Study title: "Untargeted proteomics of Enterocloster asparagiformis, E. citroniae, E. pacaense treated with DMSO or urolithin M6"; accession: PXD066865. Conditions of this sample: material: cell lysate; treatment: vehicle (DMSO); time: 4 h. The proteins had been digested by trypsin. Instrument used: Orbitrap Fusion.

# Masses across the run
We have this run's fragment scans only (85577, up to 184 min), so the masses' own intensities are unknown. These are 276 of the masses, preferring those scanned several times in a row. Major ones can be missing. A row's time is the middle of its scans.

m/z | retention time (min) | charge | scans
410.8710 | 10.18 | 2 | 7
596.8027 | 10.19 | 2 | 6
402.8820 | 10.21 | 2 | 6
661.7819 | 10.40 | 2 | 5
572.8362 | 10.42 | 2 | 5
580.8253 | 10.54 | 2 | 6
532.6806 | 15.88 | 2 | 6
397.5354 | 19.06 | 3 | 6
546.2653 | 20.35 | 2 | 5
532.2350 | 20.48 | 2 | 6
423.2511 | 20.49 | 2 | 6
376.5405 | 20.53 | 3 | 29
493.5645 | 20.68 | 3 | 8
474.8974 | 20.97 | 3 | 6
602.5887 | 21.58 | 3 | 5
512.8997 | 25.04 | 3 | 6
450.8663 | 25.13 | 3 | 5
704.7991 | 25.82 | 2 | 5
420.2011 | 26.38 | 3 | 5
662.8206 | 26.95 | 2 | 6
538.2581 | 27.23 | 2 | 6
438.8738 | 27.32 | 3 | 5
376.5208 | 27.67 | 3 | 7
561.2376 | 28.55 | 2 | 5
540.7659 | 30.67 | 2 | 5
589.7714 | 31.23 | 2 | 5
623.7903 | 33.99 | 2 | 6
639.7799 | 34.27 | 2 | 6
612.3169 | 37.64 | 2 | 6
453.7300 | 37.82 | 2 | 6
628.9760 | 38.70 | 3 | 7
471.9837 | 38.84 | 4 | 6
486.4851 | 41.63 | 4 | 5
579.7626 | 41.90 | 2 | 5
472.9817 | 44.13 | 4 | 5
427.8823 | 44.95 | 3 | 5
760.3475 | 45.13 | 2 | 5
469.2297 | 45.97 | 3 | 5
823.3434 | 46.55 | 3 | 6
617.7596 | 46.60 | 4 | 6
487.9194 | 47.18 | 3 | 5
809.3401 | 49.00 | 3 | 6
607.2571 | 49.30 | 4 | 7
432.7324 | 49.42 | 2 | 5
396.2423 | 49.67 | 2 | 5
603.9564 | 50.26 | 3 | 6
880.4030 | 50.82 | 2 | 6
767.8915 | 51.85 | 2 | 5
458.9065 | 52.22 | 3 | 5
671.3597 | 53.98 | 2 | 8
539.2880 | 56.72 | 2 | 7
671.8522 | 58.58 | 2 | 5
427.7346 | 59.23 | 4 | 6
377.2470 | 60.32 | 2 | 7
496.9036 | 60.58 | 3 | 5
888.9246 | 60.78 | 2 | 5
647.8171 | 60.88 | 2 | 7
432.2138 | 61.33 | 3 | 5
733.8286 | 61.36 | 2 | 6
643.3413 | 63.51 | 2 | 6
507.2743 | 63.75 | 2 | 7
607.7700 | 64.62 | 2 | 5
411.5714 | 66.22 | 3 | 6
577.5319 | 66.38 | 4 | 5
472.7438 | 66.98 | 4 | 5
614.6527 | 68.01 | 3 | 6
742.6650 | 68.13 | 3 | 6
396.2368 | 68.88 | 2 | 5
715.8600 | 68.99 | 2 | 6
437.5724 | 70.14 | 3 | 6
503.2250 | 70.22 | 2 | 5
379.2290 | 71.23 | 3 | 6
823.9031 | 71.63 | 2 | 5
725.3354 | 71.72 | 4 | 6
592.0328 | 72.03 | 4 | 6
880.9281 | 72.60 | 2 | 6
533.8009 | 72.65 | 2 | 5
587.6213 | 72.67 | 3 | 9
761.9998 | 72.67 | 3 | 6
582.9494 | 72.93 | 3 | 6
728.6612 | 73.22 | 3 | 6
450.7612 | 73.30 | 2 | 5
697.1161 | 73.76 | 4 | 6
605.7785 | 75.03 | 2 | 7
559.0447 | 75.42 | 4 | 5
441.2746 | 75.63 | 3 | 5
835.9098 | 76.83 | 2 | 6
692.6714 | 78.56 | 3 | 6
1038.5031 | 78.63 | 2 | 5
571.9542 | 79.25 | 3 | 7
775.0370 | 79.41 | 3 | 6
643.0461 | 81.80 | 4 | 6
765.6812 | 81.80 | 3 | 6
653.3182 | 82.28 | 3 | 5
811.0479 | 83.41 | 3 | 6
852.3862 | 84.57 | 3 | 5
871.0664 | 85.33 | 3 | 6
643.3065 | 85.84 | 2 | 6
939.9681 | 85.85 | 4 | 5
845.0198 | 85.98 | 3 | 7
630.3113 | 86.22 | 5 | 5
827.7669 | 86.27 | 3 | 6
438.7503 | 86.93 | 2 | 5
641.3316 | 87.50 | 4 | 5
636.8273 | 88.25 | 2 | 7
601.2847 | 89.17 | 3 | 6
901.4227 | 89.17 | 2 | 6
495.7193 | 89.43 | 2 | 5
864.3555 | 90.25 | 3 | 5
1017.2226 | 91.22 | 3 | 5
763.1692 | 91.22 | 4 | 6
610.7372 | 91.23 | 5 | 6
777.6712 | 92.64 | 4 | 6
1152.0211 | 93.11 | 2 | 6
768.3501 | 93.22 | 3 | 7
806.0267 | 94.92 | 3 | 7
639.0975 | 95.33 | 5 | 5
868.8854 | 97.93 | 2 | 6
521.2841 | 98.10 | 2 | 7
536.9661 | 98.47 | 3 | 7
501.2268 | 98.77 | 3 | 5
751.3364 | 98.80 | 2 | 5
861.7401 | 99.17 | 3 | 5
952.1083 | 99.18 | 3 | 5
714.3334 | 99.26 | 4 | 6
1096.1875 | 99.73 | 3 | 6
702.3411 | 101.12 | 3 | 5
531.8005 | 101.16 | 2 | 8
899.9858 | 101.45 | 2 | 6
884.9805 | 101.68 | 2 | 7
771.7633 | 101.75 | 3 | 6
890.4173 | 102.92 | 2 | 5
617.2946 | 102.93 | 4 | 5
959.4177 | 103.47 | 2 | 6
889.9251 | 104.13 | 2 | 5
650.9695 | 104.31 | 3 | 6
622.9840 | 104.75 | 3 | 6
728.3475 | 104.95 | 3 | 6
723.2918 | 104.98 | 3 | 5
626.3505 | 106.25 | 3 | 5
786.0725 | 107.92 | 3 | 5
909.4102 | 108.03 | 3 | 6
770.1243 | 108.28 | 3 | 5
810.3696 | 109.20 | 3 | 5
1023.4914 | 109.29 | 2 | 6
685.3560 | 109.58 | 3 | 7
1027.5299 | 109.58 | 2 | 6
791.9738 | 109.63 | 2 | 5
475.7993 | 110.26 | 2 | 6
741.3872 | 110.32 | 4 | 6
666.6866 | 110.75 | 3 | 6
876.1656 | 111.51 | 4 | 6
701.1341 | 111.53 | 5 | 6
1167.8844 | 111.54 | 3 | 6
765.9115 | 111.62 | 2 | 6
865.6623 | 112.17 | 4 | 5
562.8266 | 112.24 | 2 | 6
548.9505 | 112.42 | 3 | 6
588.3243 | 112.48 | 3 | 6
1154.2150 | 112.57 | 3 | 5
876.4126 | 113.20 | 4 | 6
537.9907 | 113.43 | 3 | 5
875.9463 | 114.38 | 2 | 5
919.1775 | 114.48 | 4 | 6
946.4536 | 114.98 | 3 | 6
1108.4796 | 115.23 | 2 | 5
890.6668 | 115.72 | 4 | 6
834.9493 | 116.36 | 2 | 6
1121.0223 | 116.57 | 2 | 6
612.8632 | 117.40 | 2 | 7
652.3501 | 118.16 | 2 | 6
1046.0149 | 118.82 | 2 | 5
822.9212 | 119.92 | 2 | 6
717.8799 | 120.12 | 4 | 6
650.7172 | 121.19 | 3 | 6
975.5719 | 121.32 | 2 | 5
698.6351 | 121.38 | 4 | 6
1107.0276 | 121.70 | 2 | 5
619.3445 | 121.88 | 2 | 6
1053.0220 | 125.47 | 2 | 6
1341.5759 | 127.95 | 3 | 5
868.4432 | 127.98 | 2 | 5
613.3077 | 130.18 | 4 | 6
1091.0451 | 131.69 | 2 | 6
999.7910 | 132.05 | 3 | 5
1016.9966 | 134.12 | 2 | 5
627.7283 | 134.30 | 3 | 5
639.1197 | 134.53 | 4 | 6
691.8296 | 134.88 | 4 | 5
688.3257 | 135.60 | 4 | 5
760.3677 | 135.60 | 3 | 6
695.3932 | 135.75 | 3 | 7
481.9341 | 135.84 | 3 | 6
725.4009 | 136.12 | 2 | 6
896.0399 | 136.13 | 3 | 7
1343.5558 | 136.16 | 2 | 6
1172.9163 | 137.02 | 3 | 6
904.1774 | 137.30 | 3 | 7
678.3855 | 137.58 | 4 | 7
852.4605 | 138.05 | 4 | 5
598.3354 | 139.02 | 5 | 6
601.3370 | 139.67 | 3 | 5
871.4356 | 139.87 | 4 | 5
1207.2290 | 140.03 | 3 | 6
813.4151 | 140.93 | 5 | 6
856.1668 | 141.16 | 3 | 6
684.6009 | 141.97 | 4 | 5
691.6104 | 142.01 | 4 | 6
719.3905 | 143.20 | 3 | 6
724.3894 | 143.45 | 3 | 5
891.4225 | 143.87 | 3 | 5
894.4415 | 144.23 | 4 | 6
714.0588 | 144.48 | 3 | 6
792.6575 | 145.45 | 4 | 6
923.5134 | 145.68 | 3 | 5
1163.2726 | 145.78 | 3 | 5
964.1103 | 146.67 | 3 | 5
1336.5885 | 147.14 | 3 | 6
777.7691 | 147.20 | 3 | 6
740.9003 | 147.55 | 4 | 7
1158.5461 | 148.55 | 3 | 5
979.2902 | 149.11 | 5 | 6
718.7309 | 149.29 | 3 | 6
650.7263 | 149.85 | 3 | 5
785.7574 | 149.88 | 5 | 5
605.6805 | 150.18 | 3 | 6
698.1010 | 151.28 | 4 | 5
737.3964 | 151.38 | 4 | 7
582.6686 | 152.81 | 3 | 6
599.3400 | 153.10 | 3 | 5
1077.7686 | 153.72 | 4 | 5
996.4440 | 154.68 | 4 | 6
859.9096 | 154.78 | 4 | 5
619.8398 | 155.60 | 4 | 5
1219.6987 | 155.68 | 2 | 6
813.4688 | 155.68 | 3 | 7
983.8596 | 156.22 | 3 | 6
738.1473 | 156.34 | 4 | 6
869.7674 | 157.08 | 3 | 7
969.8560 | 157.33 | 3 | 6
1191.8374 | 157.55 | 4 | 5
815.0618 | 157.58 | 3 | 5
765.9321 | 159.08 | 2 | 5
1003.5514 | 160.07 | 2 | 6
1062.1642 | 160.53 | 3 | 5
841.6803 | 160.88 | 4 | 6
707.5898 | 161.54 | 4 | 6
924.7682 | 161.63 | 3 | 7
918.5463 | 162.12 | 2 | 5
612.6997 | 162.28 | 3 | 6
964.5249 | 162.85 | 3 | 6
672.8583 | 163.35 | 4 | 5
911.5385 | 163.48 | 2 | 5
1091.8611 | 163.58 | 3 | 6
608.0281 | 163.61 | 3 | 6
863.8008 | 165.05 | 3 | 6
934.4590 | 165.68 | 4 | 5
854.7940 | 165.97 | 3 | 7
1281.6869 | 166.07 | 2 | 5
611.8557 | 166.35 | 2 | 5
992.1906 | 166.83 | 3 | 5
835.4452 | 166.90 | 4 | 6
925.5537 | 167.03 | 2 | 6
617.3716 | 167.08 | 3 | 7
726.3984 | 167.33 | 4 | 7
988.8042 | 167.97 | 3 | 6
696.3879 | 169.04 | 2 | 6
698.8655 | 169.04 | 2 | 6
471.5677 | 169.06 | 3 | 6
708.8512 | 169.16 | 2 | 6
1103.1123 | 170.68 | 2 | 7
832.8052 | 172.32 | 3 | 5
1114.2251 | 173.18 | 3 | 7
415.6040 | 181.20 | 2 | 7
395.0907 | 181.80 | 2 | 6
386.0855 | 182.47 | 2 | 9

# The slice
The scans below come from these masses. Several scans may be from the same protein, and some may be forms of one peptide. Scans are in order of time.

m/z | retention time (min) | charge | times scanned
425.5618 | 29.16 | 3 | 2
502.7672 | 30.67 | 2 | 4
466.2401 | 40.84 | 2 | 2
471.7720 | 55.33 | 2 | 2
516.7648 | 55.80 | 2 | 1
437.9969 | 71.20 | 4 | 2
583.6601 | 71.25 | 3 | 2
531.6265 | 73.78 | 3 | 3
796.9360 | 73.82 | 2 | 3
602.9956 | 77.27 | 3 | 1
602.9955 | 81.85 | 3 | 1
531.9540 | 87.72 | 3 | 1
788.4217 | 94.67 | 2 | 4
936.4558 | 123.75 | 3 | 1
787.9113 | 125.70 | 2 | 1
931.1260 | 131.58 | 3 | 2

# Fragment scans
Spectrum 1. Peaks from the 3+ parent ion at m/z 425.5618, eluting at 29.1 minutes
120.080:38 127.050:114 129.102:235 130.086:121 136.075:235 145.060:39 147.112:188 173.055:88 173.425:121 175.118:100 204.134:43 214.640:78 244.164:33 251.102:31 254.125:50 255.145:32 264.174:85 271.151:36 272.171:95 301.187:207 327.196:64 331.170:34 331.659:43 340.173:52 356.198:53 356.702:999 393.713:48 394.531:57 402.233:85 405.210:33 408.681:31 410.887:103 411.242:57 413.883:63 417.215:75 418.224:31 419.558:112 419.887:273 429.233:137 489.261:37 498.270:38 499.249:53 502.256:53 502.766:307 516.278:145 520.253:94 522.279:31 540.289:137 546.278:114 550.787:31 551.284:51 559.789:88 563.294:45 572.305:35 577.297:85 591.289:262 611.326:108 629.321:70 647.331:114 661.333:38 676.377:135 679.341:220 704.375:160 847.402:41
What each peak is: 120.080 = F immonium; 175.118 = y1; 214.640 = y3^2; 254.125 = b2-17; 255.145 = y2-17; 271.151 = b2; 272.171 = y2; 356.198 = y6-18^2; 393.713 = y7^2; 411.242 = y3-17; 418.224 = b3; 419.558 = precursor-18^3; 419.887 = precursor-17^3; 429.233 = y8^2; 489.261 = b4; 502.256 = b9^2; 502.766 = y9^2; 540.289 = y4-17; 546.278 = b5; 550.787 = b10^2; 572.305 = y10-17^2; 611.326 = y5-17; 629.321 = b6-18; 647.331 = b6; 847.402 = b8
Possible peptides:
1) NRFAGTAERPR [0.99]
From: Large ribosomal subunit protein uL18 (rplR, A0A3E2V8X1, Enterocloster citroniae)

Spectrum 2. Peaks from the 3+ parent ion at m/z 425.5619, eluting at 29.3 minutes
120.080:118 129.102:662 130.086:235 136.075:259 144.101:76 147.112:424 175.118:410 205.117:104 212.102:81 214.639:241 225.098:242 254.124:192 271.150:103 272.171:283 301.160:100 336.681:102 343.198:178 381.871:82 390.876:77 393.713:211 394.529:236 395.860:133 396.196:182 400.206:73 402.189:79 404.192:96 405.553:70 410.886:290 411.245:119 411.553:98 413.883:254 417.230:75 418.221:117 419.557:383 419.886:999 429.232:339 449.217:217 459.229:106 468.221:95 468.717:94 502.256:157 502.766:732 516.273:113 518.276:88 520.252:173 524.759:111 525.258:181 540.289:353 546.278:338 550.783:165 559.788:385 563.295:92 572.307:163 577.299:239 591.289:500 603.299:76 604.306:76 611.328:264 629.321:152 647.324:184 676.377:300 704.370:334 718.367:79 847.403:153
Same precursor as scan 1 and at about the same time. Shared peaks include that scan's b9^2, b10^2, y1, y2, y3^2, y7^2, y8^2 and y9^2.
What each peak is: 120.080 = F immonium; 175.118 = y1; 214.639 = y3^2; 254.124 = b2-17; 271.150 = b2; 272.171 = y2; 393.713 = y7^2; 400.206 = b3-18; 411.245 = y3-17; 418.221 = b3; 419.557 = precursor-18^3; 419.886 = precursor-17^3; 429.232 = y8^2; 502.256 = b9^2; 502.766 = y9^2; 540.289 = y4-17; 546.278 = b5; 550.783 = b10^2; 572.307 = y10-17^2; 611.328 = y5-17; 647.324 = b6; 718.367 = b7; 847.403 = b8
Possible peptides:
1) NRFAGTAERPR [0.99]
From: Large ribosomal subunit protein uL18 (rplR, A0A3E2V8X1, Enterocloster citroniae)

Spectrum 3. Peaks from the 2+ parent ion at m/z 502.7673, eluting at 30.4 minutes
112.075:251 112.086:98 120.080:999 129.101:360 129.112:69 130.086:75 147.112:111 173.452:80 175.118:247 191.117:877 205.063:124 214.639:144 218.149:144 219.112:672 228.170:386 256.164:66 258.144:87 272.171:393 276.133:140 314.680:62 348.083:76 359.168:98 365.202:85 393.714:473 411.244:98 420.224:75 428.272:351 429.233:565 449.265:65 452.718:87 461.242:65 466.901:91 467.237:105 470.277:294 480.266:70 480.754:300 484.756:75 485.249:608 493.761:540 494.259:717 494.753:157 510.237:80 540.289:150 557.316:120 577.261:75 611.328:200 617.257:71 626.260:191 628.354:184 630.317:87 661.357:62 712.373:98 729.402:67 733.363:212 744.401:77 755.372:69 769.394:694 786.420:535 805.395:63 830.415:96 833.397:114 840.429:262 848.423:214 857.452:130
Relative to scan 1, this peptide measures about 270.14 Da lighter. Recurring here: scan 1's y1, y2, y7^2 and y8^2. Moved by the same mass: that scan's b4 to 219.112 (b2 here), b5 to 276.133 (b3 here), b8 to 577.261 (b6 here).
What each peak is: 112.086 = R-17 immonium; 120.080 = F immonium; 129.112 = R immonium; 175.118 = y1; 191.117 = a2; 219.112 = b2; 272.171 = y2; 276.133 = b3; 314.680 = y5^2; 359.168 = b4-18; 365.202 = y6^2; 393.714 = y7^2; 411.244 = y3-17; 420.224 = y8-18^2; 428.272 = y3; 429.233 = y8^2; 493.761 = precursor-18^2; 494.259 = precursor-17^2; 540.289 = y4-17; 557.316 = y4; 577.261 = b6; 611.328 = y5-17; 628.354 = y5; 712.373 = y6-17; 729.402 = y6; 733.363 = b7; 769.394 = y7-17; 786.420 = y7; 830.415 = b8; 840.429 = y8-17; 857.452 = y8
Possible peptides:
1) FAGTAERPR [0.99]
From: Large ribosomal subunit protein uL18 (rplR, A0A3E2V8X1, Enterocloster citroniae)

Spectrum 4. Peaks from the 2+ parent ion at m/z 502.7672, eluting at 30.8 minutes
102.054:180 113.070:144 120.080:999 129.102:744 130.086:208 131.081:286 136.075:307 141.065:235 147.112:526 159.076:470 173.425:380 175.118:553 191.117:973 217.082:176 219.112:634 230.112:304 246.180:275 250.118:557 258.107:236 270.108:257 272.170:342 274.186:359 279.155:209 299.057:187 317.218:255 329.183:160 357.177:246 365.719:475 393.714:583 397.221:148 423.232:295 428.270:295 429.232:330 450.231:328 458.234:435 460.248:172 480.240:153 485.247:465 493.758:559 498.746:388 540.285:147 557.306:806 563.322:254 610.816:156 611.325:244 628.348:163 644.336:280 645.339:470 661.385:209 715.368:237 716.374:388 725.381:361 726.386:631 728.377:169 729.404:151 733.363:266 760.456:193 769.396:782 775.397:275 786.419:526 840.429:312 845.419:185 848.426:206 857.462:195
Same precursor as scan 3 and at about the same time. Recurring here: that scan's y3, y4, y5, y6, y7, y7^2, y8 and y8^2.
What each peak is: 102.054 = E immonium; 120.080 = F immonium; 175.118 = y1; 191.117 = a2; 219.112 = b2; 230.112 = internal-AGT; 272.170 = y2; 393.714 = y7^2; 428.270 = y3; 429.232 = y8^2; 458.234 = internal-TAER; 493.758 = precursor-18^2; 540.285 = y4-17; 557.306 = y4; 611.325 = y5-17; 628.348 = y5; 729.404 = y6; 733.363 = b7; 769.396 = y7-17; 786.419 = y7; 840.429 = y8-17; 857.462 = y8
Possible peptides:
1) FAGTAERPR [0.99]
From: Large ribosomal subunit protein uL18 (rplR, A0A3E2V8X1, Enterocloster citroniae)

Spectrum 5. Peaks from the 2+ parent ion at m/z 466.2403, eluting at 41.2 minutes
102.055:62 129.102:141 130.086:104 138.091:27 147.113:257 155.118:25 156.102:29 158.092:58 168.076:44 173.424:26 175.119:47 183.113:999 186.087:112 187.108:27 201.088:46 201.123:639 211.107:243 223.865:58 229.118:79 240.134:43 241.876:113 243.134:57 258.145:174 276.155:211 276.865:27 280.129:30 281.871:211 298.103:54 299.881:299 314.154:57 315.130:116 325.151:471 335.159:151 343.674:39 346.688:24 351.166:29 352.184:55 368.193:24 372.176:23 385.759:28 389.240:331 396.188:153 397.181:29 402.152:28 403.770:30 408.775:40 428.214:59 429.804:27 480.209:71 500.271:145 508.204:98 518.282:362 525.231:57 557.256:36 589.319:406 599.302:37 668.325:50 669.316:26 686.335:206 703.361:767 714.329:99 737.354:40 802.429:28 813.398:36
What each peak is: 102.055 = a1; 129.102 = y1-18; 130.086 = y1-17; 147.113 = y1; 158.092 = internal-NA-28; 186.087 = internal-NA; 201.088 = internal-AE; 201.123 = a2; 211.107 = b2-18; 229.118 = b2; 243.134 = internal-EL; 258.145 = y2-18; 276.155 = y2; 315.130 = internal-NAE; 325.151 = b3-18; 343.674 = y6-17^2; 352.184 = y6^2; 372.176 = internal-ELE; 389.240 = y3; 396.188 = b4-18; 428.214 = internal-NAEL; 500.271 = y4-18; 518.282 = y4; 525.231 = b5-18; 589.319 = y5; 686.335 = y6-17; 703.361 = y6; 802.429 = y7
Possible peptides:
1) EVNAELEK [0.99]
From: Large ribosomal subunit protein uL18 (rplR, A0A3E2V8X1, Enterocloster citroniae)

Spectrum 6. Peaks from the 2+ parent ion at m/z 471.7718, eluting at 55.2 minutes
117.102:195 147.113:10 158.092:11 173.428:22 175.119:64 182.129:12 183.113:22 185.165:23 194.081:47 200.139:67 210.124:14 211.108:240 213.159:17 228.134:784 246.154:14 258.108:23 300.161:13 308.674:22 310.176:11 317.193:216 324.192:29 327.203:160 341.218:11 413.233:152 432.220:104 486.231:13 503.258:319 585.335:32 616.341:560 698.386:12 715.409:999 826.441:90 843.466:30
What each peak is: 158.092 = y1-17; 175.119 = y1; 185.165 = internal-VL-28; 200.139 = a2; 210.124 = b2-18; 211.108 = b2-17; 213.159 = internal-VL; 228.134 = b2; 246.154 = y2; 258.108 = internal-ADA; 308.674 = y6^2; 310.176 = b3-17; 317.193 = y3; 327.203 = b3; 341.218 = internal-QVL; 413.233 = y8-18^2; 432.220 = y4; 486.231 = y5-17; 503.258 = y5; 616.341 = y6; 698.386 = y7-17; 715.409 = y7; 826.441 = y8-17; 843.466 = y8
Possible peptides:
1) VQVLADAAR [0.99]
From: a variant or close relative of Large ribosomal subunit protein uL18 (rplR, A0A3E2V8X1, Enterocloster citroniae)

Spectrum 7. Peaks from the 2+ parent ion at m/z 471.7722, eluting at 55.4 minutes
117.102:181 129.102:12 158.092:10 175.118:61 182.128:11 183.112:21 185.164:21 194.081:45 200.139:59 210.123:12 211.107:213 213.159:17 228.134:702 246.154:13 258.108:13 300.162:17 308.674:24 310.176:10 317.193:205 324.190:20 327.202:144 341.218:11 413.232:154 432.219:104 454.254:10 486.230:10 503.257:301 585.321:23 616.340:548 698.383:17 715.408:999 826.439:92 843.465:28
Same precursor as scan 6 and at about the same time. Recurring here: that scan's y2, y3, y4, y5, y6, y6^2, y7 and y8.
What each peak is: 158.092 = y1-17; 175.118 = y1; 185.164 = internal-VL-28; 200.139 = a2; 210.123 = b2-18; 211.107 = b2-17; 213.159 = internal-VL; 228.134 = b2; 246.154 = y2; 258.108 = internal-ADA; 300.162 = y3-17; 308.674 = y6^2; 310.176 = b3-17; 317.193 = y3; 327.202 = b3; 341.218 = internal-QVL; 413.232 = y8-18^2; 432.219 = y4; 486.230 = y5-17; 503.257 = y5; 616.340 = y6; 698.383 = y7-17; 715.408 = y7; 826.439 = y8-17; 843.465 = y8
Possible peptides:
1) VQVLADAAR [0.99]
From: a variant or close relative of Large ribosomal subunit protein uL18 (rplR, A0A3E2V8X1, Enterocloster citroniae)

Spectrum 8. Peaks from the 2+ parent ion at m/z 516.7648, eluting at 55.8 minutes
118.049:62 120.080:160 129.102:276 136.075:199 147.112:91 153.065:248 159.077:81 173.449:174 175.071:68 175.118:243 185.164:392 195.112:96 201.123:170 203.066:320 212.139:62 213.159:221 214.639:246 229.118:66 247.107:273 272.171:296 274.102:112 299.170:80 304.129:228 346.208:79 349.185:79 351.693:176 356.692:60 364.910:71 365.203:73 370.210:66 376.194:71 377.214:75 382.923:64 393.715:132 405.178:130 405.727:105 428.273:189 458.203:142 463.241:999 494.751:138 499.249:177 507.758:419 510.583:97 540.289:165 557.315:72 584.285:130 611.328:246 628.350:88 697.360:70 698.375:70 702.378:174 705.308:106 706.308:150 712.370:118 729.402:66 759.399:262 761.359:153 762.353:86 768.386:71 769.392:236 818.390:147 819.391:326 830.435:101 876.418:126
Against scan 3, this peptide measures about 28.00 Da heavier. The peaks in common include that scan's y1, y2, y3, y4, y5, y6, y6^2 and y7^2. Moved by the same mass: that scan's b2 to 247.107, b3 to 304.129, b7 to 761.359.
What each peak is: 120.080 = F immonium; 175.118 = y1; 247.107 = b2; 272.171 = y2; 304.129 = b3; 356.692 = y6-17^2; 365.203 = y6^2; 393.715 = y7^2; 405.178 = b4; 428.273 = y3; 458.203 = b5-18; 507.758 = precursor-18^2; 540.289 = y4-17; 557.315 = y4; 611.328 = y5-17; 628.350 = y5; 712.370 = y6-17; 729.402 = y6; 761.359 = b7; 769.392 = y7-17
Possible peptides:
1) (+27.99)-FAGTAERPR [0.85]
From: Large ribosomal subunit protein uL18 (rplR, A0A3E2V8X1, Enterocloster citroniae)

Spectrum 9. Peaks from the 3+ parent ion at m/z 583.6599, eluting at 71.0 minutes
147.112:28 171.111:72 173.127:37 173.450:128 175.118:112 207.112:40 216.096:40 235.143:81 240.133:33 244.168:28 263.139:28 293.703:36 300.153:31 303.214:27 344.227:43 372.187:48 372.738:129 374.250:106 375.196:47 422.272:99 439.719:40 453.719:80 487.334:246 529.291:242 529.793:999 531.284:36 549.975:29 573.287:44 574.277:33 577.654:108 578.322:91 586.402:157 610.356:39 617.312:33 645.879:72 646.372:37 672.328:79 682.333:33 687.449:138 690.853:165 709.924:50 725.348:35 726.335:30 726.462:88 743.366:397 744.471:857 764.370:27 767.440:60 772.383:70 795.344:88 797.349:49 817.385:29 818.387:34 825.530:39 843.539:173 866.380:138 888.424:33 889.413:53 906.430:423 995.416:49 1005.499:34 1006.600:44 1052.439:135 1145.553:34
What each peak is: 175.118 = y1; 216.096 = b2; 235.143 = internal-YV-28; 244.168 = y4^2; 263.139 = internal-YV; 293.703 = y5^2; 303.214 = y2; 344.227 = y6^2; 372.187 = b8^2; 372.738 = y7^2; 374.250 = y3; 422.272 = y8^2; 453.719 = b9^2; 487.334 = y4; 549.975 = y16^3; 573.287 = b12-18^2; 577.654 = precursor-18^3; 586.402 = y5; 610.356 = y12^2; 645.879 = y13^2; 672.328 = b7; 687.449 = y6; 709.924 = y14^2; 725.348 = b8-18; 726.335 = b8-17; 726.462 = y7-18; 743.366 = b8; 744.471 = y7; 767.440 = y15^2; 825.530 = y8-18; 843.539 = y8; 888.424 = b9-18; 906.430 = b9; 1005.499 = b10; 1006.600 = y9; 1145.553 = b12-18
Possible peptides:
1) TNDKAAAAYVGTVIAKR [0.99]
From: Large ribosomal subunit protein uL18 (rplR, A0A3E2V8X1, Enterocloster citroniae)

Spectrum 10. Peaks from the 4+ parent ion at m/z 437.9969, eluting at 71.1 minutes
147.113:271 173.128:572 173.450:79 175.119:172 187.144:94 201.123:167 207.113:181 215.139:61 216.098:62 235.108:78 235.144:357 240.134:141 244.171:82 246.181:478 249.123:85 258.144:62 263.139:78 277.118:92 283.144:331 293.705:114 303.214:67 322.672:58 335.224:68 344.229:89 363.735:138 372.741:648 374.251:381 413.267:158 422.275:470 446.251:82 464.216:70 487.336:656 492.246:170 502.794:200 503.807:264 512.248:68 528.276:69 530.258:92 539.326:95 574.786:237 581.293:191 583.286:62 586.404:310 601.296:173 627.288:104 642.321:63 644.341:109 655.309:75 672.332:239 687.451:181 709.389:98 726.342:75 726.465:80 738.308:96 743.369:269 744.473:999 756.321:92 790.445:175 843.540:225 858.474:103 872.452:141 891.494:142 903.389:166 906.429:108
The same neutral mass as scan 9, at another charge and at about the same time. Shared peaks include that scan's y5, y5^2, y6, y6^2, y7, y7^2, y8 and y8^2.
What each peak is: 173.128 = internal-TV-28; 175.119 = y1; 201.123 = internal-TV; 207.113 = internal-AY-28; 216.098 = b2; 235.108 = internal-AY; 235.144 = internal-YV-28; 240.134 = internal-VGT-18; 244.171 = y4^2; 258.144 = internal-VGT; 263.139 = internal-YV; 293.705 = y5^2; 303.214 = y2; 335.224 = y6-18^2; 344.229 = y6^2; 363.735 = y7-18^2; 372.741 = y7^2; 374.251 = y3; 413.267 = y8-18^2; 422.275 = y8^2; 487.336 = y4; 503.807 = y9^2; 512.248 = b5-18; 530.258 = b5; 539.326 = y10^2; 583.286 = b6-18; 586.404 = y5; 601.296 = b6; 644.341 = a7; 655.309 = b7-17; 672.332 = b7; 687.451 = y6; 726.342 = b8-17; 726.465 = y7-18; 743.369 = b8; 744.473 = y7; 843.540 = y8; 906.429 = b9
Possible peptides:
1) TNDKAAAAYVGTVIAKR [0.99]
From: Large ribosomal subunit protein uL18 (rplR, A0A3E2V8X1, Enterocloster citroniae)

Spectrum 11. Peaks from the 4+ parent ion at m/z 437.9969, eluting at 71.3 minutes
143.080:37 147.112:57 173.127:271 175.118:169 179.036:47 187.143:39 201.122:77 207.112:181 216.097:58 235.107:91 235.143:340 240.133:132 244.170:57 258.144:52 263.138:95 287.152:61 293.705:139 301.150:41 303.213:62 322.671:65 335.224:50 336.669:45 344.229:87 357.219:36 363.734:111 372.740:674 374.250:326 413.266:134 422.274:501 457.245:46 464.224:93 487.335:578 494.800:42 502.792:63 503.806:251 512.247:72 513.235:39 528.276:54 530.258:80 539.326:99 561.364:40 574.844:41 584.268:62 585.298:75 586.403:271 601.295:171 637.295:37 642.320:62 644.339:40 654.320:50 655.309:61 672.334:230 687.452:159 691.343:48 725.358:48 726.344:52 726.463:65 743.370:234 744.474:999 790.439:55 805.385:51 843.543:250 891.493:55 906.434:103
Same precursor as scan 10 and at about the same time. The peaks in common include scan 10's y6, y6^2, y7, y7^2, y8, y8^2, y9^2 and y10^2.
What each peak is: 143.080 = internal-AA; 173.127 = internal-TV-28; 175.118 = y1; 201.122 = internal-TV; 207.112 = internal-AY-28; 216.097 = b2; 235.107 = internal-AY; 235.143 = internal-YV-28; 240.133 = internal-VGT-18; 244.170 = y4^2; 258.144 = internal-VGT; 263.138 = internal-YV; 293.705 = y5^2; 301.150 = b6^2; 303.213 = y2; 335.224 = y6-18^2; 336.669 = b7^2; 344.229 = y6^2; 357.219 = y3-17; 363.734 = y7-18^2; 372.740 = y7^2; 374.250 = y3; 413.266 = y8-18^2; 422.274 = y8^2; 487.335 = y4; 494.800 = y9-18^2; 503.806 = y9^2; 512.247 = b5-18; 513.235 = b5-17; 530.258 = b5; 539.326 = y10^2; 574.844 = y11^2; 584.268 = b6-17; 586.403 = y5; 601.295 = b6; 644.339 = a7; 654.320 = b7-18; 655.309 = b7-17; 672.334 = b7; 687.452 = y6; 725.358 = b8-18; 726.344 = b8-17; 726.463 = y7-18; 743.370 = b8; 744.474 = y7; 843.543 = y8; 906.434 = b9
Possible peptides:
1) TNDKAAAAYVGTVIAKR [0.99]
From: Large ribosomal subunit protein uL18 (rplR, A0A3E2V8X1, Enterocloster citroniae)

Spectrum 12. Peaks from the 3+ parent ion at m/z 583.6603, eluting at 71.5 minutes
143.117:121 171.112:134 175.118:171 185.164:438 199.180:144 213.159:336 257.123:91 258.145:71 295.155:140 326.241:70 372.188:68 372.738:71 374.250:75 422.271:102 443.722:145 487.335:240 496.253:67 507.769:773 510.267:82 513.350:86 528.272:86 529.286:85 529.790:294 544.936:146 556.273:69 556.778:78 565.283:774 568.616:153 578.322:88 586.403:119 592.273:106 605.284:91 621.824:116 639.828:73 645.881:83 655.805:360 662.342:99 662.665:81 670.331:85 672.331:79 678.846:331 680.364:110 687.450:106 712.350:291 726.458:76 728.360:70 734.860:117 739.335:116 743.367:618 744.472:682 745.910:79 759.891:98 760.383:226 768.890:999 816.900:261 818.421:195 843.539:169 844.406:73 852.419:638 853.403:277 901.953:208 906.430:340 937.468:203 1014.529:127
Same neutral mass as scan 10, at another charge and at about the same time. Shared peaks include that scan's y3, y4, y5, y6, y7, y7^2, y8 and y8^2.
What each peak is: 175.118 = y1; 258.145 = internal-VGT; 372.188 = b8^2; 372.738 = y7^2; 374.250 = y3; 422.271 = y8^2; 487.335 = y4; 586.403 = y5; 645.881 = y13^2; 672.331 = b7; 687.450 = y6; 726.458 = y7-18; 743.367 = b8; 744.472 = y7; 843.539 = y8; 906.430 = b9
Possible peptides:
1) TNDKAAAAYVGTVIAKR [0.99]
From: Large ribosomal subunit protein uL18 (rplR, A0A3E2V8X1, Enterocloster citroniae)

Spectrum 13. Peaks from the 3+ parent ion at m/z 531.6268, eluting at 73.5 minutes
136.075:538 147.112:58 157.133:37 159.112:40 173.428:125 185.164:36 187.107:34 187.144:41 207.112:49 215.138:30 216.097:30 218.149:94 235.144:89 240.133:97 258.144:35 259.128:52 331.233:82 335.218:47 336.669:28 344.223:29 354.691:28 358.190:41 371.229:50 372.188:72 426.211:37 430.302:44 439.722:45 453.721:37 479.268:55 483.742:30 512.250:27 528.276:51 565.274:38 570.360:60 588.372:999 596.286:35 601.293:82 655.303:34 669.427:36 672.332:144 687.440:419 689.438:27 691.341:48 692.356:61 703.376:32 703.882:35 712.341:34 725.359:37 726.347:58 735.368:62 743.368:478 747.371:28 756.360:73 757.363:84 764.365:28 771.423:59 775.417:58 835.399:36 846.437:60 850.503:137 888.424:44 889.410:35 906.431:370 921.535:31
Compared with scan 9, this peptide measures about 156.10 Da lighter. Shared peaks include scan 9's b2, b7, b8, b8^2, b9 and b9^2. Moved by the same mass: scan 9's y2 to 147.112 (y1 here), y3 to 218.149 (y2 here), y4 to 331.233 (y3 here), y5 to 430.302 (y4 here), y7 to 588.372 (y6 here).
What each peak is: 136.075 = Y immonium; 147.112 = y1; 216.097 = b2; 218.149 = y2; 240.133 = internal-VGT-18; 258.144 = internal-VGT; 331.233 = y3; 335.218 = y7-18^2; 336.669 = b7^2; 344.223 = y7^2; 371.229 = internal-GTVI; 372.188 = b8^2; 430.302 = y4; 453.721 = b9^2; 512.250 = b5-18; 570.360 = y6-18; 588.372 = y6; 601.293 = b6; 655.303 = b7-17; 669.427 = y7-18; 672.332 = b7; 687.440 = y7; 725.359 = b8-18; 726.347 = b8-17; 743.368 = b8; 850.503 = y8; 888.424 = b9-18; 889.410 = b9-17; 906.431 = b9; 921.535 = y9
Possible peptides:
1) TNDKAAAAYVGTVIAK [0.99]
From: Large ribosomal subunit protein uL18 (rplR, A0A3E2V8X1, Enterocloster citroniae)

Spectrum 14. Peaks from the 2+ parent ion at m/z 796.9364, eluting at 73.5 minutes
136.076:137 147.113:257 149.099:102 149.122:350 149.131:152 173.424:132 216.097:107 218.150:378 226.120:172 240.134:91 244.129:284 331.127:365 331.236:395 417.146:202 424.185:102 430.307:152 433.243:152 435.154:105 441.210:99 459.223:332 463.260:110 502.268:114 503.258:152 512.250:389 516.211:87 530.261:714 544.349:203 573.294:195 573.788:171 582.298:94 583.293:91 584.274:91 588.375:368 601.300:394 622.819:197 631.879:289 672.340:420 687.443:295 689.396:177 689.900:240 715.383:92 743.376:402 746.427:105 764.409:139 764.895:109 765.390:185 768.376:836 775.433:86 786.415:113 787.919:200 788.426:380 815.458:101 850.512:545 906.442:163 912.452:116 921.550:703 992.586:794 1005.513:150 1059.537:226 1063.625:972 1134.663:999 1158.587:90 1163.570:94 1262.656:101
Same neutral mass as scan 13, at another charge and at about the same time. Shared peaks include that scan's y1, y2, y3, y4, y6, y7, y8 and y9.
What each peak is: 136.076 = Y immonium; 147.113 = y1; 216.097 = b2; 218.150 = y2; 244.129 = internal-DK; 331.127 = b3; 331.236 = y3; 430.307 = y4; 441.210 = b4-18; 459.223 = b4; 502.268 = a5; 503.258 = b10^2; 512.250 = b5-18; 530.261 = b5; 573.294 = b12-18^2; 573.788 = b12-17^2; 582.298 = b12^2; 583.293 = b6-18; 584.274 = b6-17; 588.375 = y6; 601.300 = b6; 622.819 = b13-18^2; 631.879 = y13^2; 672.340 = b7; 687.443 = y7; 689.396 = y14^2; 689.900 = y14^2 isotope; 715.383 = b15-17^2; 743.376 = b8; 746.427 = y15^2; 788.426 = precursor-17^2; 850.512 = y8; 906.442 = b9; 921.550 = y9; 992.586 = y10; 1005.513 = b10; 1063.625 = y11; 1134.663 = y12; 1163.570 = b12; 1262.656 = b13
Possible peptides:
1) TNDKAAAAYVGTVIAK [0.99]
From: Large ribosomal subunit protein uL18 (rplR, A0A3E2V8X1, Enterocloster citroniae)

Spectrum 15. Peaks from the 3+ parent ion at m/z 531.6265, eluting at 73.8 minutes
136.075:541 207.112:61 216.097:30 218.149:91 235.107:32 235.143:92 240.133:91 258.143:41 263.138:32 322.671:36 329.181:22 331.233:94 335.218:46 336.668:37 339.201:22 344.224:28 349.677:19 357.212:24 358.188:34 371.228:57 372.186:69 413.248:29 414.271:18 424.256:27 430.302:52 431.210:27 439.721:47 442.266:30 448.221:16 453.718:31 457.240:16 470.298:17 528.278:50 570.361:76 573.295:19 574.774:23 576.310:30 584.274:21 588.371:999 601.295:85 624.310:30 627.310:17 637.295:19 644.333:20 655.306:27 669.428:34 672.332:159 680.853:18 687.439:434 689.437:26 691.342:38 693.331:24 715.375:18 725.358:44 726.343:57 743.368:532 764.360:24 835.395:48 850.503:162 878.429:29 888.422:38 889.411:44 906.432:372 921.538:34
The same neutral mass as scan 14, at another charge and at about the same time. The peaks in common include that scan's b9, y2, y3, y4, y6, y7, y8 and y9.
What each peak is: 136.075 = Y immonium; 207.112 = internal-AY-28; 216.097 = b2; 218.149 = y2; 235.107 = internal-AY; 235.143 = internal-YV-28; 240.133 = internal-VGT-18; 258.143 = internal-VGT; 263.138 = internal-YV; 331.233 = y3; 335.218 = y7-18^2; 336.668 = b7^2; 344.224 = y7^2; 357.212 = internal-VGTV; 371.228 = internal-GTVI; 372.186 = b8^2; 430.302 = y4; 453.718 = b9^2; 570.361 = y6-18; 573.295 = a6; 584.274 = b6-17; 588.371 = y6; 601.295 = b6; 644.333 = a7; 655.306 = b7-17; 669.428 = y7-18; 672.332 = b7; 687.439 = y7; 715.375 = b15-17^2; 725.358 = b8-18; 726.343 = b8-17; 743.368 = b8; 850.503 = y8; 878.429 = a9; 888.422 = b9-18; 889.411 = b9-17; 906.432 = b9; 921.538 = y9
Possible peptides:
1) TNDKAAAAYVGTVIAK [0.99]
From: Large ribosomal subunit protein uL18 (rplR, A0A3E2V8X1, Enterocloster citroniae)

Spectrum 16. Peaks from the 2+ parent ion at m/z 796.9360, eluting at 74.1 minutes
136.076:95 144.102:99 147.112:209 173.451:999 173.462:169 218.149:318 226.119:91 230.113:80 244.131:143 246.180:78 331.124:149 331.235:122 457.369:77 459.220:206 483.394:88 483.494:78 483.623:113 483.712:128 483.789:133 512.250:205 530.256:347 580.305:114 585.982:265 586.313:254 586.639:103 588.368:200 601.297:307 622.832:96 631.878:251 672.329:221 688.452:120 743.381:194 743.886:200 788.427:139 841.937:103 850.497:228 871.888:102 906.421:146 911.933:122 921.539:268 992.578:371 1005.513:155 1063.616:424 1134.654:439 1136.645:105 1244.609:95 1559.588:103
Same neutral mass as scan 15, at another charge and at about the same time. The peaks in common include scan 15's b7, b8, b9, y2, y3, y6, y8 and y9.
What each peak is: 136.076 = Y immonium; 147.112 = y1; 218.149 = y2; 244.131 = internal-DK; 331.124 = b3; 331.235 = y3; 459.220 = b4; 512.250 = b5-18; 530.256 = b5; 588.368 = y6; 601.297 = b6; 631.878 = y13^2; 672.329 = b7; 743.381 = b8; 788.427 = precursor-17^2; 850.497 = y8; 906.421 = b9; 921.539 = y9; 992.578 = y10; 1005.513 = b10; 1063.616 = y11; 1134.654 = y12; 1244.609 = b13-18
Possible peptides:
1) TNDKAAAAYVGTVIAK [0.99]
From: Large ribosomal subunit protein uL18 (rplR, A0A3E2V8X1, Enterocloster citroniae)

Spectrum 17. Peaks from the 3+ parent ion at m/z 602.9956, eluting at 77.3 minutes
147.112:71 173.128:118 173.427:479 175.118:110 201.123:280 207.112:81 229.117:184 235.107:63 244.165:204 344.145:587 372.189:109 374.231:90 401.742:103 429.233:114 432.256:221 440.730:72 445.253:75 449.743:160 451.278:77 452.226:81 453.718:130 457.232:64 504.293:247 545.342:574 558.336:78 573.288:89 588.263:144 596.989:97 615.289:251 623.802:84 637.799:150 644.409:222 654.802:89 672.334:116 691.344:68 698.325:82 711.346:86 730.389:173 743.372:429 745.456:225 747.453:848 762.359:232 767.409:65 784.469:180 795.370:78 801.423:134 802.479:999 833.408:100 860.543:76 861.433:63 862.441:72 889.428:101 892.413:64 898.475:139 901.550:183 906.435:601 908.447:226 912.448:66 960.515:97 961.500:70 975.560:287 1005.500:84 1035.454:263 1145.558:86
Relative to scan 12, this peptide measures about 58.01 Da heavier. Recurring here: scan 12's b7, b8, b8^2, b9 and y1. Shifted by that mass: that scan's y3 to 432.256, y4 to 545.342, y5 to 644.409, y6 to 745.456, y7 to 802.479.
What each peak is: 175.118 = y1; 372.189 = b8^2; 401.742 = y7^2; 432.256 = y3; 451.278 = y8^2; 453.718 = b9^2; 545.342 = y4; 573.288 = b12-18^2; 596.989 = precursor-18^3; 644.409 = y5; 672.334 = b7; 743.372 = b8; 745.456 = y6; 784.469 = y7-18; 802.479 = y7; 901.550 = y8; 906.435 = b9; 1005.500 = b10; 1145.558 = b12-18
Possible peptides:
1) TNDKAAAAYVGTVIAK(+58.01)R [0.75]
From: Large ribosomal subunit protein uL18 (rplR, A0A3E2V8X1, Enterocloster citroniae), if the peptide is right

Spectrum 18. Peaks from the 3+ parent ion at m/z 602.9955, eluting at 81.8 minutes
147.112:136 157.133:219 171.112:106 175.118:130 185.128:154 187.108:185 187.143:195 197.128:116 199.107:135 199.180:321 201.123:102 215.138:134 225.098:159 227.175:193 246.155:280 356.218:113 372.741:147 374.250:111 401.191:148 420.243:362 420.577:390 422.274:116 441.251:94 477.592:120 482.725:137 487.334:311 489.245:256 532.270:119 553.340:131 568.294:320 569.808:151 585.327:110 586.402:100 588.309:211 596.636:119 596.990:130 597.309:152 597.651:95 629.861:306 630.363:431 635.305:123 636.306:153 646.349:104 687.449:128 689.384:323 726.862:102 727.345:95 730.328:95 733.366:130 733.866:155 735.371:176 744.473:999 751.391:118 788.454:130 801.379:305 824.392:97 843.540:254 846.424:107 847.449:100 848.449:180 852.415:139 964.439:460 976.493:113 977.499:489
Relative to scan 12, the neutral mass is about 58.01 Da heavier. Recurring here: scan 12's y3, y4, y5, y6, y7, y7^2, y8 and y8^2. Moved by the same mass, divided by the ion's charge: scan 12's b7 to 730.328, b8 to 801.379, b8^2 to 401.191, b9 to 964.439.
What each peak is: 175.118 = y1; 372.741 = y7^2; 374.250 = y3; 401.191 = b8^2; 422.274 = y8^2; 482.725 = b9^2; 487.334 = y4; 586.402 = y5; 596.990 = precursor-18^3; 687.449 = y6; 730.328 = b7; 744.473 = y7; 801.379 = b8; 843.540 = y8; 964.439 = b9
Possible peptides:
1) TNDK(+58.01)AAAAYVGTVIAKR [0.65]
From: Large ribosomal subunit protein uL18 (rplR, A0A3E2V8X1, Enterocloster citroniae), if the peptide is right

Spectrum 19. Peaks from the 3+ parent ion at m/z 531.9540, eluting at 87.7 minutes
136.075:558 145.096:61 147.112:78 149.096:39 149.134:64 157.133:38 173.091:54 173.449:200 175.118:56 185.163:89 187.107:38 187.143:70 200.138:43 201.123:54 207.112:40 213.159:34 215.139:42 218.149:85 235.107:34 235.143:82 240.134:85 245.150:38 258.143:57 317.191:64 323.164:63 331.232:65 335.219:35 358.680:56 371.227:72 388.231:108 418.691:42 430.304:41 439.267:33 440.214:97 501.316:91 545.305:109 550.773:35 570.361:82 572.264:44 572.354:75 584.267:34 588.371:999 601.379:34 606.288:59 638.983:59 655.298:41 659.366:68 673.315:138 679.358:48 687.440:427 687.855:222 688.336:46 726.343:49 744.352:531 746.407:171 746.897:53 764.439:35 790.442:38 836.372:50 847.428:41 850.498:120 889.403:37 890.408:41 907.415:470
Against scan 13, the neutral mass is about 0.98 Da heavier. Recurring here: that scan's y1, y2, y3, y4, y6, y7 and y8. Shifted by that mass: that scan's b7 to 673.315, b8 to 744.352, b9 to 907.415.
What each peak is: 136.075 = Y immonium; 147.112 = y1; 185.163 = internal-VI-28; 200.138 = y2-18; 201.123 = y2-17; 207.112 = internal-AY-28; 213.159 = internal-VI; 218.149 = y2; 235.107 = internal-AY; 240.134 = internal-VGT-18; 258.143 = internal-VGT; 331.232 = y3; 335.219 = y7-18^2; 371.227 = internal-GTVI; 430.304 = y4; 570.361 = y6-18; 584.267 = b6-18; 588.371 = y6; 655.298 = b7-18; 673.315 = b7; 687.440 = y7; 726.343 = b8-18; 744.352 = b8; 746.897 = y15^2; 850.498 = y8; 889.403 = b9-18; 890.408 = b9-18 isotope; 907.415 = b9
Possible peptides:
1) TN(+0.98)DKAAAAYVGTVIAK [0.95]
From: Large ribosomal subunit protein uL18 (rplR, A0A3E2V8X1, Enterocloster citroniae)

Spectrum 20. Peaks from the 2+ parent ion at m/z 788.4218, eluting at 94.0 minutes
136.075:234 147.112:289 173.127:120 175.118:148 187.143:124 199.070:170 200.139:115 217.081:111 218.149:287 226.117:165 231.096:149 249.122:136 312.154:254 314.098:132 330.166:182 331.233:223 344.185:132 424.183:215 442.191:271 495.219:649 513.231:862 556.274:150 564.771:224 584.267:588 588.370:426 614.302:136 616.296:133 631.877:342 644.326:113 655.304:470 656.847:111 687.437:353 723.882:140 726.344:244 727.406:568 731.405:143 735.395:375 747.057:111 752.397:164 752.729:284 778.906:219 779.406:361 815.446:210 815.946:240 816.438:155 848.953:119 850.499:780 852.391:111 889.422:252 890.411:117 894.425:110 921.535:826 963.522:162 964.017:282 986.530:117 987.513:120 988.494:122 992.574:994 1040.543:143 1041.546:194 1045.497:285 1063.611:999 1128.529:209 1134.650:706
Compared with scan 16, this peptide measures about 17.03 Da lighter. Recurring here: scan 16's y3, y6, y8, y9, y10, y11, y12 and y13^2. Moved by the same mass: that scan's b3 to 314.098, b4 to 442.191, b5 to 513.231, b6 to 584.267, b7 to 655.304.
What each peak is: 136.075 = Y immonium; 147.112 = y1; 199.070 = b2; 200.139 = y2-18; 218.149 = y2; 314.098 = b3; 331.233 = y3; 424.183 = b4-18; 442.191 = b4; 495.219 = b5-18; 513.231 = b5; 556.274 = a6; 564.771 = b12-18^2; 584.267 = b6; 588.370 = y6; 614.302 = b13-18^2; 631.877 = y13^2; 655.304 = b7; 687.437 = y7; 726.344 = b8; 779.406 = precursor-18^2; 850.499 = y8; 921.535 = y9; 992.574 = y10; 1045.497 = b11; 1063.611 = y11; 1128.529 = b12-18; 1134.650 = y12
Possible peptides:
1) TN(-17.03)DKAAAAYVGTVIAK [0.75]
From: Large ribosomal subunit protein uL18 (rplR, A0A3E2V8X1, Enterocloster citroniae), if the peptide is right

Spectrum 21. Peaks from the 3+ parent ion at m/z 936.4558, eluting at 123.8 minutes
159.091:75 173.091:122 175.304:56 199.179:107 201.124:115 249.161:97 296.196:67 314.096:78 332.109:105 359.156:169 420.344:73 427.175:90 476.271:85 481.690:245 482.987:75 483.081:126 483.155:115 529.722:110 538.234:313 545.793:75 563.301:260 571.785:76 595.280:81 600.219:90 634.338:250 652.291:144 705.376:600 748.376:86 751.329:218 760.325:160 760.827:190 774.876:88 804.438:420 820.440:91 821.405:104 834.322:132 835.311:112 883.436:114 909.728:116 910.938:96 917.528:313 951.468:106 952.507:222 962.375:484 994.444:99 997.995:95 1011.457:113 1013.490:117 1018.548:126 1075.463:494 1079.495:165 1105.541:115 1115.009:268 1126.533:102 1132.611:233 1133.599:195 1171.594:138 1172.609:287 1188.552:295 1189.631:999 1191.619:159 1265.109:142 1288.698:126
What each peak is: 201.124 = internal-TV; 314.096 = internal-DDT-18; 332.109 = internal-DDT; 476.271 = y4; 481.690 = b8^2; 529.722 = b9-17^2; 538.234 = b9^2; 563.301 = y5; 600.219 = b5; 634.338 = y6; 652.291 = b11^2; 705.376 = y7; 751.329 = b13-18^2; 760.325 = b13^2; 760.827 = b13^2 isotope; 804.438 = y8; 834.322 = b7; 917.528 = y9; 962.375 = b8; 1011.457 = b9-64; 1075.463 = b9; 1132.611 = y11; 1172.609 = y12-17; 1188.552 = b10; 1189.631 = y12; 1288.698 = y13
Possible peptides:
1) SNNHM(+15.99)YAQIIDDTVGNTLVAASTVEK [0.99]
From: Large ribosomal subunit protein uL18 (rplR, A0A3E2V8X1, Enterocloster citroniae)

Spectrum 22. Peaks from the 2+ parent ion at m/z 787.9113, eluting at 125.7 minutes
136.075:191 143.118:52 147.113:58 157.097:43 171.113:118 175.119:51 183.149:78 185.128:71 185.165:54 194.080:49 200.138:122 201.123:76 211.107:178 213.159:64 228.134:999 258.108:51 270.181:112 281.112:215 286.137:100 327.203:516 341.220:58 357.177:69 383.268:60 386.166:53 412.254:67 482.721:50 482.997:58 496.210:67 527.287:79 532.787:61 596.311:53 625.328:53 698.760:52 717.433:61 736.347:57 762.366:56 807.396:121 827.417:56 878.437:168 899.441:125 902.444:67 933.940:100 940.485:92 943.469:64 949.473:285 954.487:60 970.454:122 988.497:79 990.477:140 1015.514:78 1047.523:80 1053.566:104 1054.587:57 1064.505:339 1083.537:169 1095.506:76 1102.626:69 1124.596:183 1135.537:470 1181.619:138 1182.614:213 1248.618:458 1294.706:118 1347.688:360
Against scan 7, this peptide measures about 632.28 Da heavier. The peaks in common include scan 7's b2 and b3. Moved by the same mass: that scan's y1 to 807.396 (y7 here), y2 to 878.437 (y8 here), y3 to 949.473 (y9 here), y4 to 1064.505 (y10 here), y5 to 1135.537 (y11 here).
What each peak is: 143.118 = internal-GL-28; 171.113 = internal-GL; 185.128 = internal-LA; 185.165 = internal-VL-28; 200.138 = a2; 211.107 = b2-17; 213.159 = internal-VL; 228.134 = b2; 258.108 = internal-ADA; 281.112 = y2; 286.137 = internal-GLD; 327.203 = b3; 341.220 = internal-QVL; 357.177 = internal-AGLD; 412.254 = internal-QVLA; 527.287 = b10^2; 807.396 = y7; 878.437 = y8; 949.473 = y9; 1053.566 = b10; 1064.505 = y10; 1124.596 = b11; 1135.537 = y11; 1181.619 = b12; 1248.618 = y12; 1294.706 = b13; 1347.688 = y13
Possible peptides:
1) VQVLADAAREAGLDF [0.99]
From: a variant or close relative of Large ribosomal subunit protein uL18 (rplR, A0A3E2V8X1, Enterocloster citroniae)

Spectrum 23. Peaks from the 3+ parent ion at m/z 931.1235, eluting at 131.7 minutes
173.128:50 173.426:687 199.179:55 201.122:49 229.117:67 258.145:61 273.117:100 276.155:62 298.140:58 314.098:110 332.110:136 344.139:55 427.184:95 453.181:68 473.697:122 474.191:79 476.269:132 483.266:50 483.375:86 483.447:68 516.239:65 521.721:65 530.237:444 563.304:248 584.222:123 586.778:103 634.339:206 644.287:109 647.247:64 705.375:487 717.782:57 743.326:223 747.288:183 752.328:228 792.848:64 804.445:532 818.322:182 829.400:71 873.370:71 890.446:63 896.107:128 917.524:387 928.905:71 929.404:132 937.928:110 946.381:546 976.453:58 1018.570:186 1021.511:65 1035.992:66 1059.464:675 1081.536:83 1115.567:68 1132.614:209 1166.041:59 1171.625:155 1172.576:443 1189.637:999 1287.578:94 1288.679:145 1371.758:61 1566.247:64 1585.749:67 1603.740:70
Relative to scan 21, this peptide measures about 16.00 Da lighter. Recurring here: that scan's y4, y5, y6, y7, y8, y9, y11 and y12. Shifted by that mass, divided by the ion's charge: scan 21's b5 to 584.222, b7 to 818.322, b8 to 946.381, b8^2 to 473.697, b9 to 1059.464.
What each peak is: 173.128 = internal-TV-28; 201.122 = internal-TV; 229.117 = internal-ID; 258.145 = y2-18; 273.117 = internal-GNT; 276.155 = y2; 314.098 = internal-DDT-18; 332.110 = internal-DDT; 453.181 = b4; 473.697 = b8^2; 476.269 = y4; 521.721 = b9-17^2; 530.237 = b9^2; 563.304 = y5; 584.222 = b5; 586.778 = b10^2; 634.339 = y6; 644.287 = b11^2; 705.375 = y7; 743.326 = b13-18^2; 747.288 = b6; 752.328 = b13^2; 792.848 = b14-18^2; 804.445 = y8; 818.322 = b7; 917.524 = y9; 928.905 = b17-18^2; 929.404 = b17-17^2; 937.928 = b17^2; 946.381 = b8; 1018.570 = y10; 1059.464 = b9; 1132.614 = y11; 1171.625 = y12-18; 1189.637 = y12; 1287.578 = b11; 1371.758 = y14-18
Possible peptides:
1) SNNHMYAQIIDDTVGNTLVAASTVEK [0.99]
From: Large ribosomal subunit protein uL18 (rplR, A0A3E2V8X1, Enterocloster citroniae)

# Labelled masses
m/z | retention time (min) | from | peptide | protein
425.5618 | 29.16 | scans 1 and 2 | NRFAGTAERPR | rplR
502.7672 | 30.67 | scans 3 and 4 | FAGTAERPR | rplR
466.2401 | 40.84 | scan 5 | EVNAELEK | rplR
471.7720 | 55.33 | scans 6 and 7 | VQVLADAAR | a variant or close relative of rplR
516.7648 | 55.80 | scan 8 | (+27.99)-FAGTAERPR | rplR
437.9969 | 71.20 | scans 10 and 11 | TNDKAAAAYVGTVIAKR | rplR
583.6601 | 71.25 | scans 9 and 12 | TNDKAAAAYVGTVIAKR | rplR
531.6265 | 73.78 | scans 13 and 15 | TNDKAAAAYVGTVIAK | rplR
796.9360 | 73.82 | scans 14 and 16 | TNDKAAAAYVGTVIAK | rplR
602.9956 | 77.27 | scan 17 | TNDKAAAAYVGTVIAK(+58.01)R (uncertain) | rplR, if the peptide is right
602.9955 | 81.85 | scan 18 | TNDK(+58.01)AAAAYVGTVIAKR (uncertain) | rplR, if the peptide is right
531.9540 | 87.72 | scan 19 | TN(+0.98)DKAAAAYVGTVIAK | rplR
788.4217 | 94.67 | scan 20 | TN(-17.03)DKAAAAYVGTVIAK (uncertain) | rplR, if the peptide is right
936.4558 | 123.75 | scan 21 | SNNHM(+15.99)YAQIIDDTVGNTLVAASTVEK | rplR
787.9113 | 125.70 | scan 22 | VQVLADAAREAGLDF | a variant or close relative of rplR
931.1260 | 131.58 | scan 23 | SNNHMYAQIIDDTVGNTLVAASTVEK | rplR

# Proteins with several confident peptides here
- Scans 1, 2, 3, 4, 5, 6, 7, 8, 9, 10, 11, 12, 13, 14, 15, 16, 19, 21, 22 and 23: 8 peptides of Large ribosomal subunit protein uL18 (rplR, A0A3E2V8X1, Enterocloster citroniae) or of its close relatives. Scans 17, 18 and 20 may belong here too.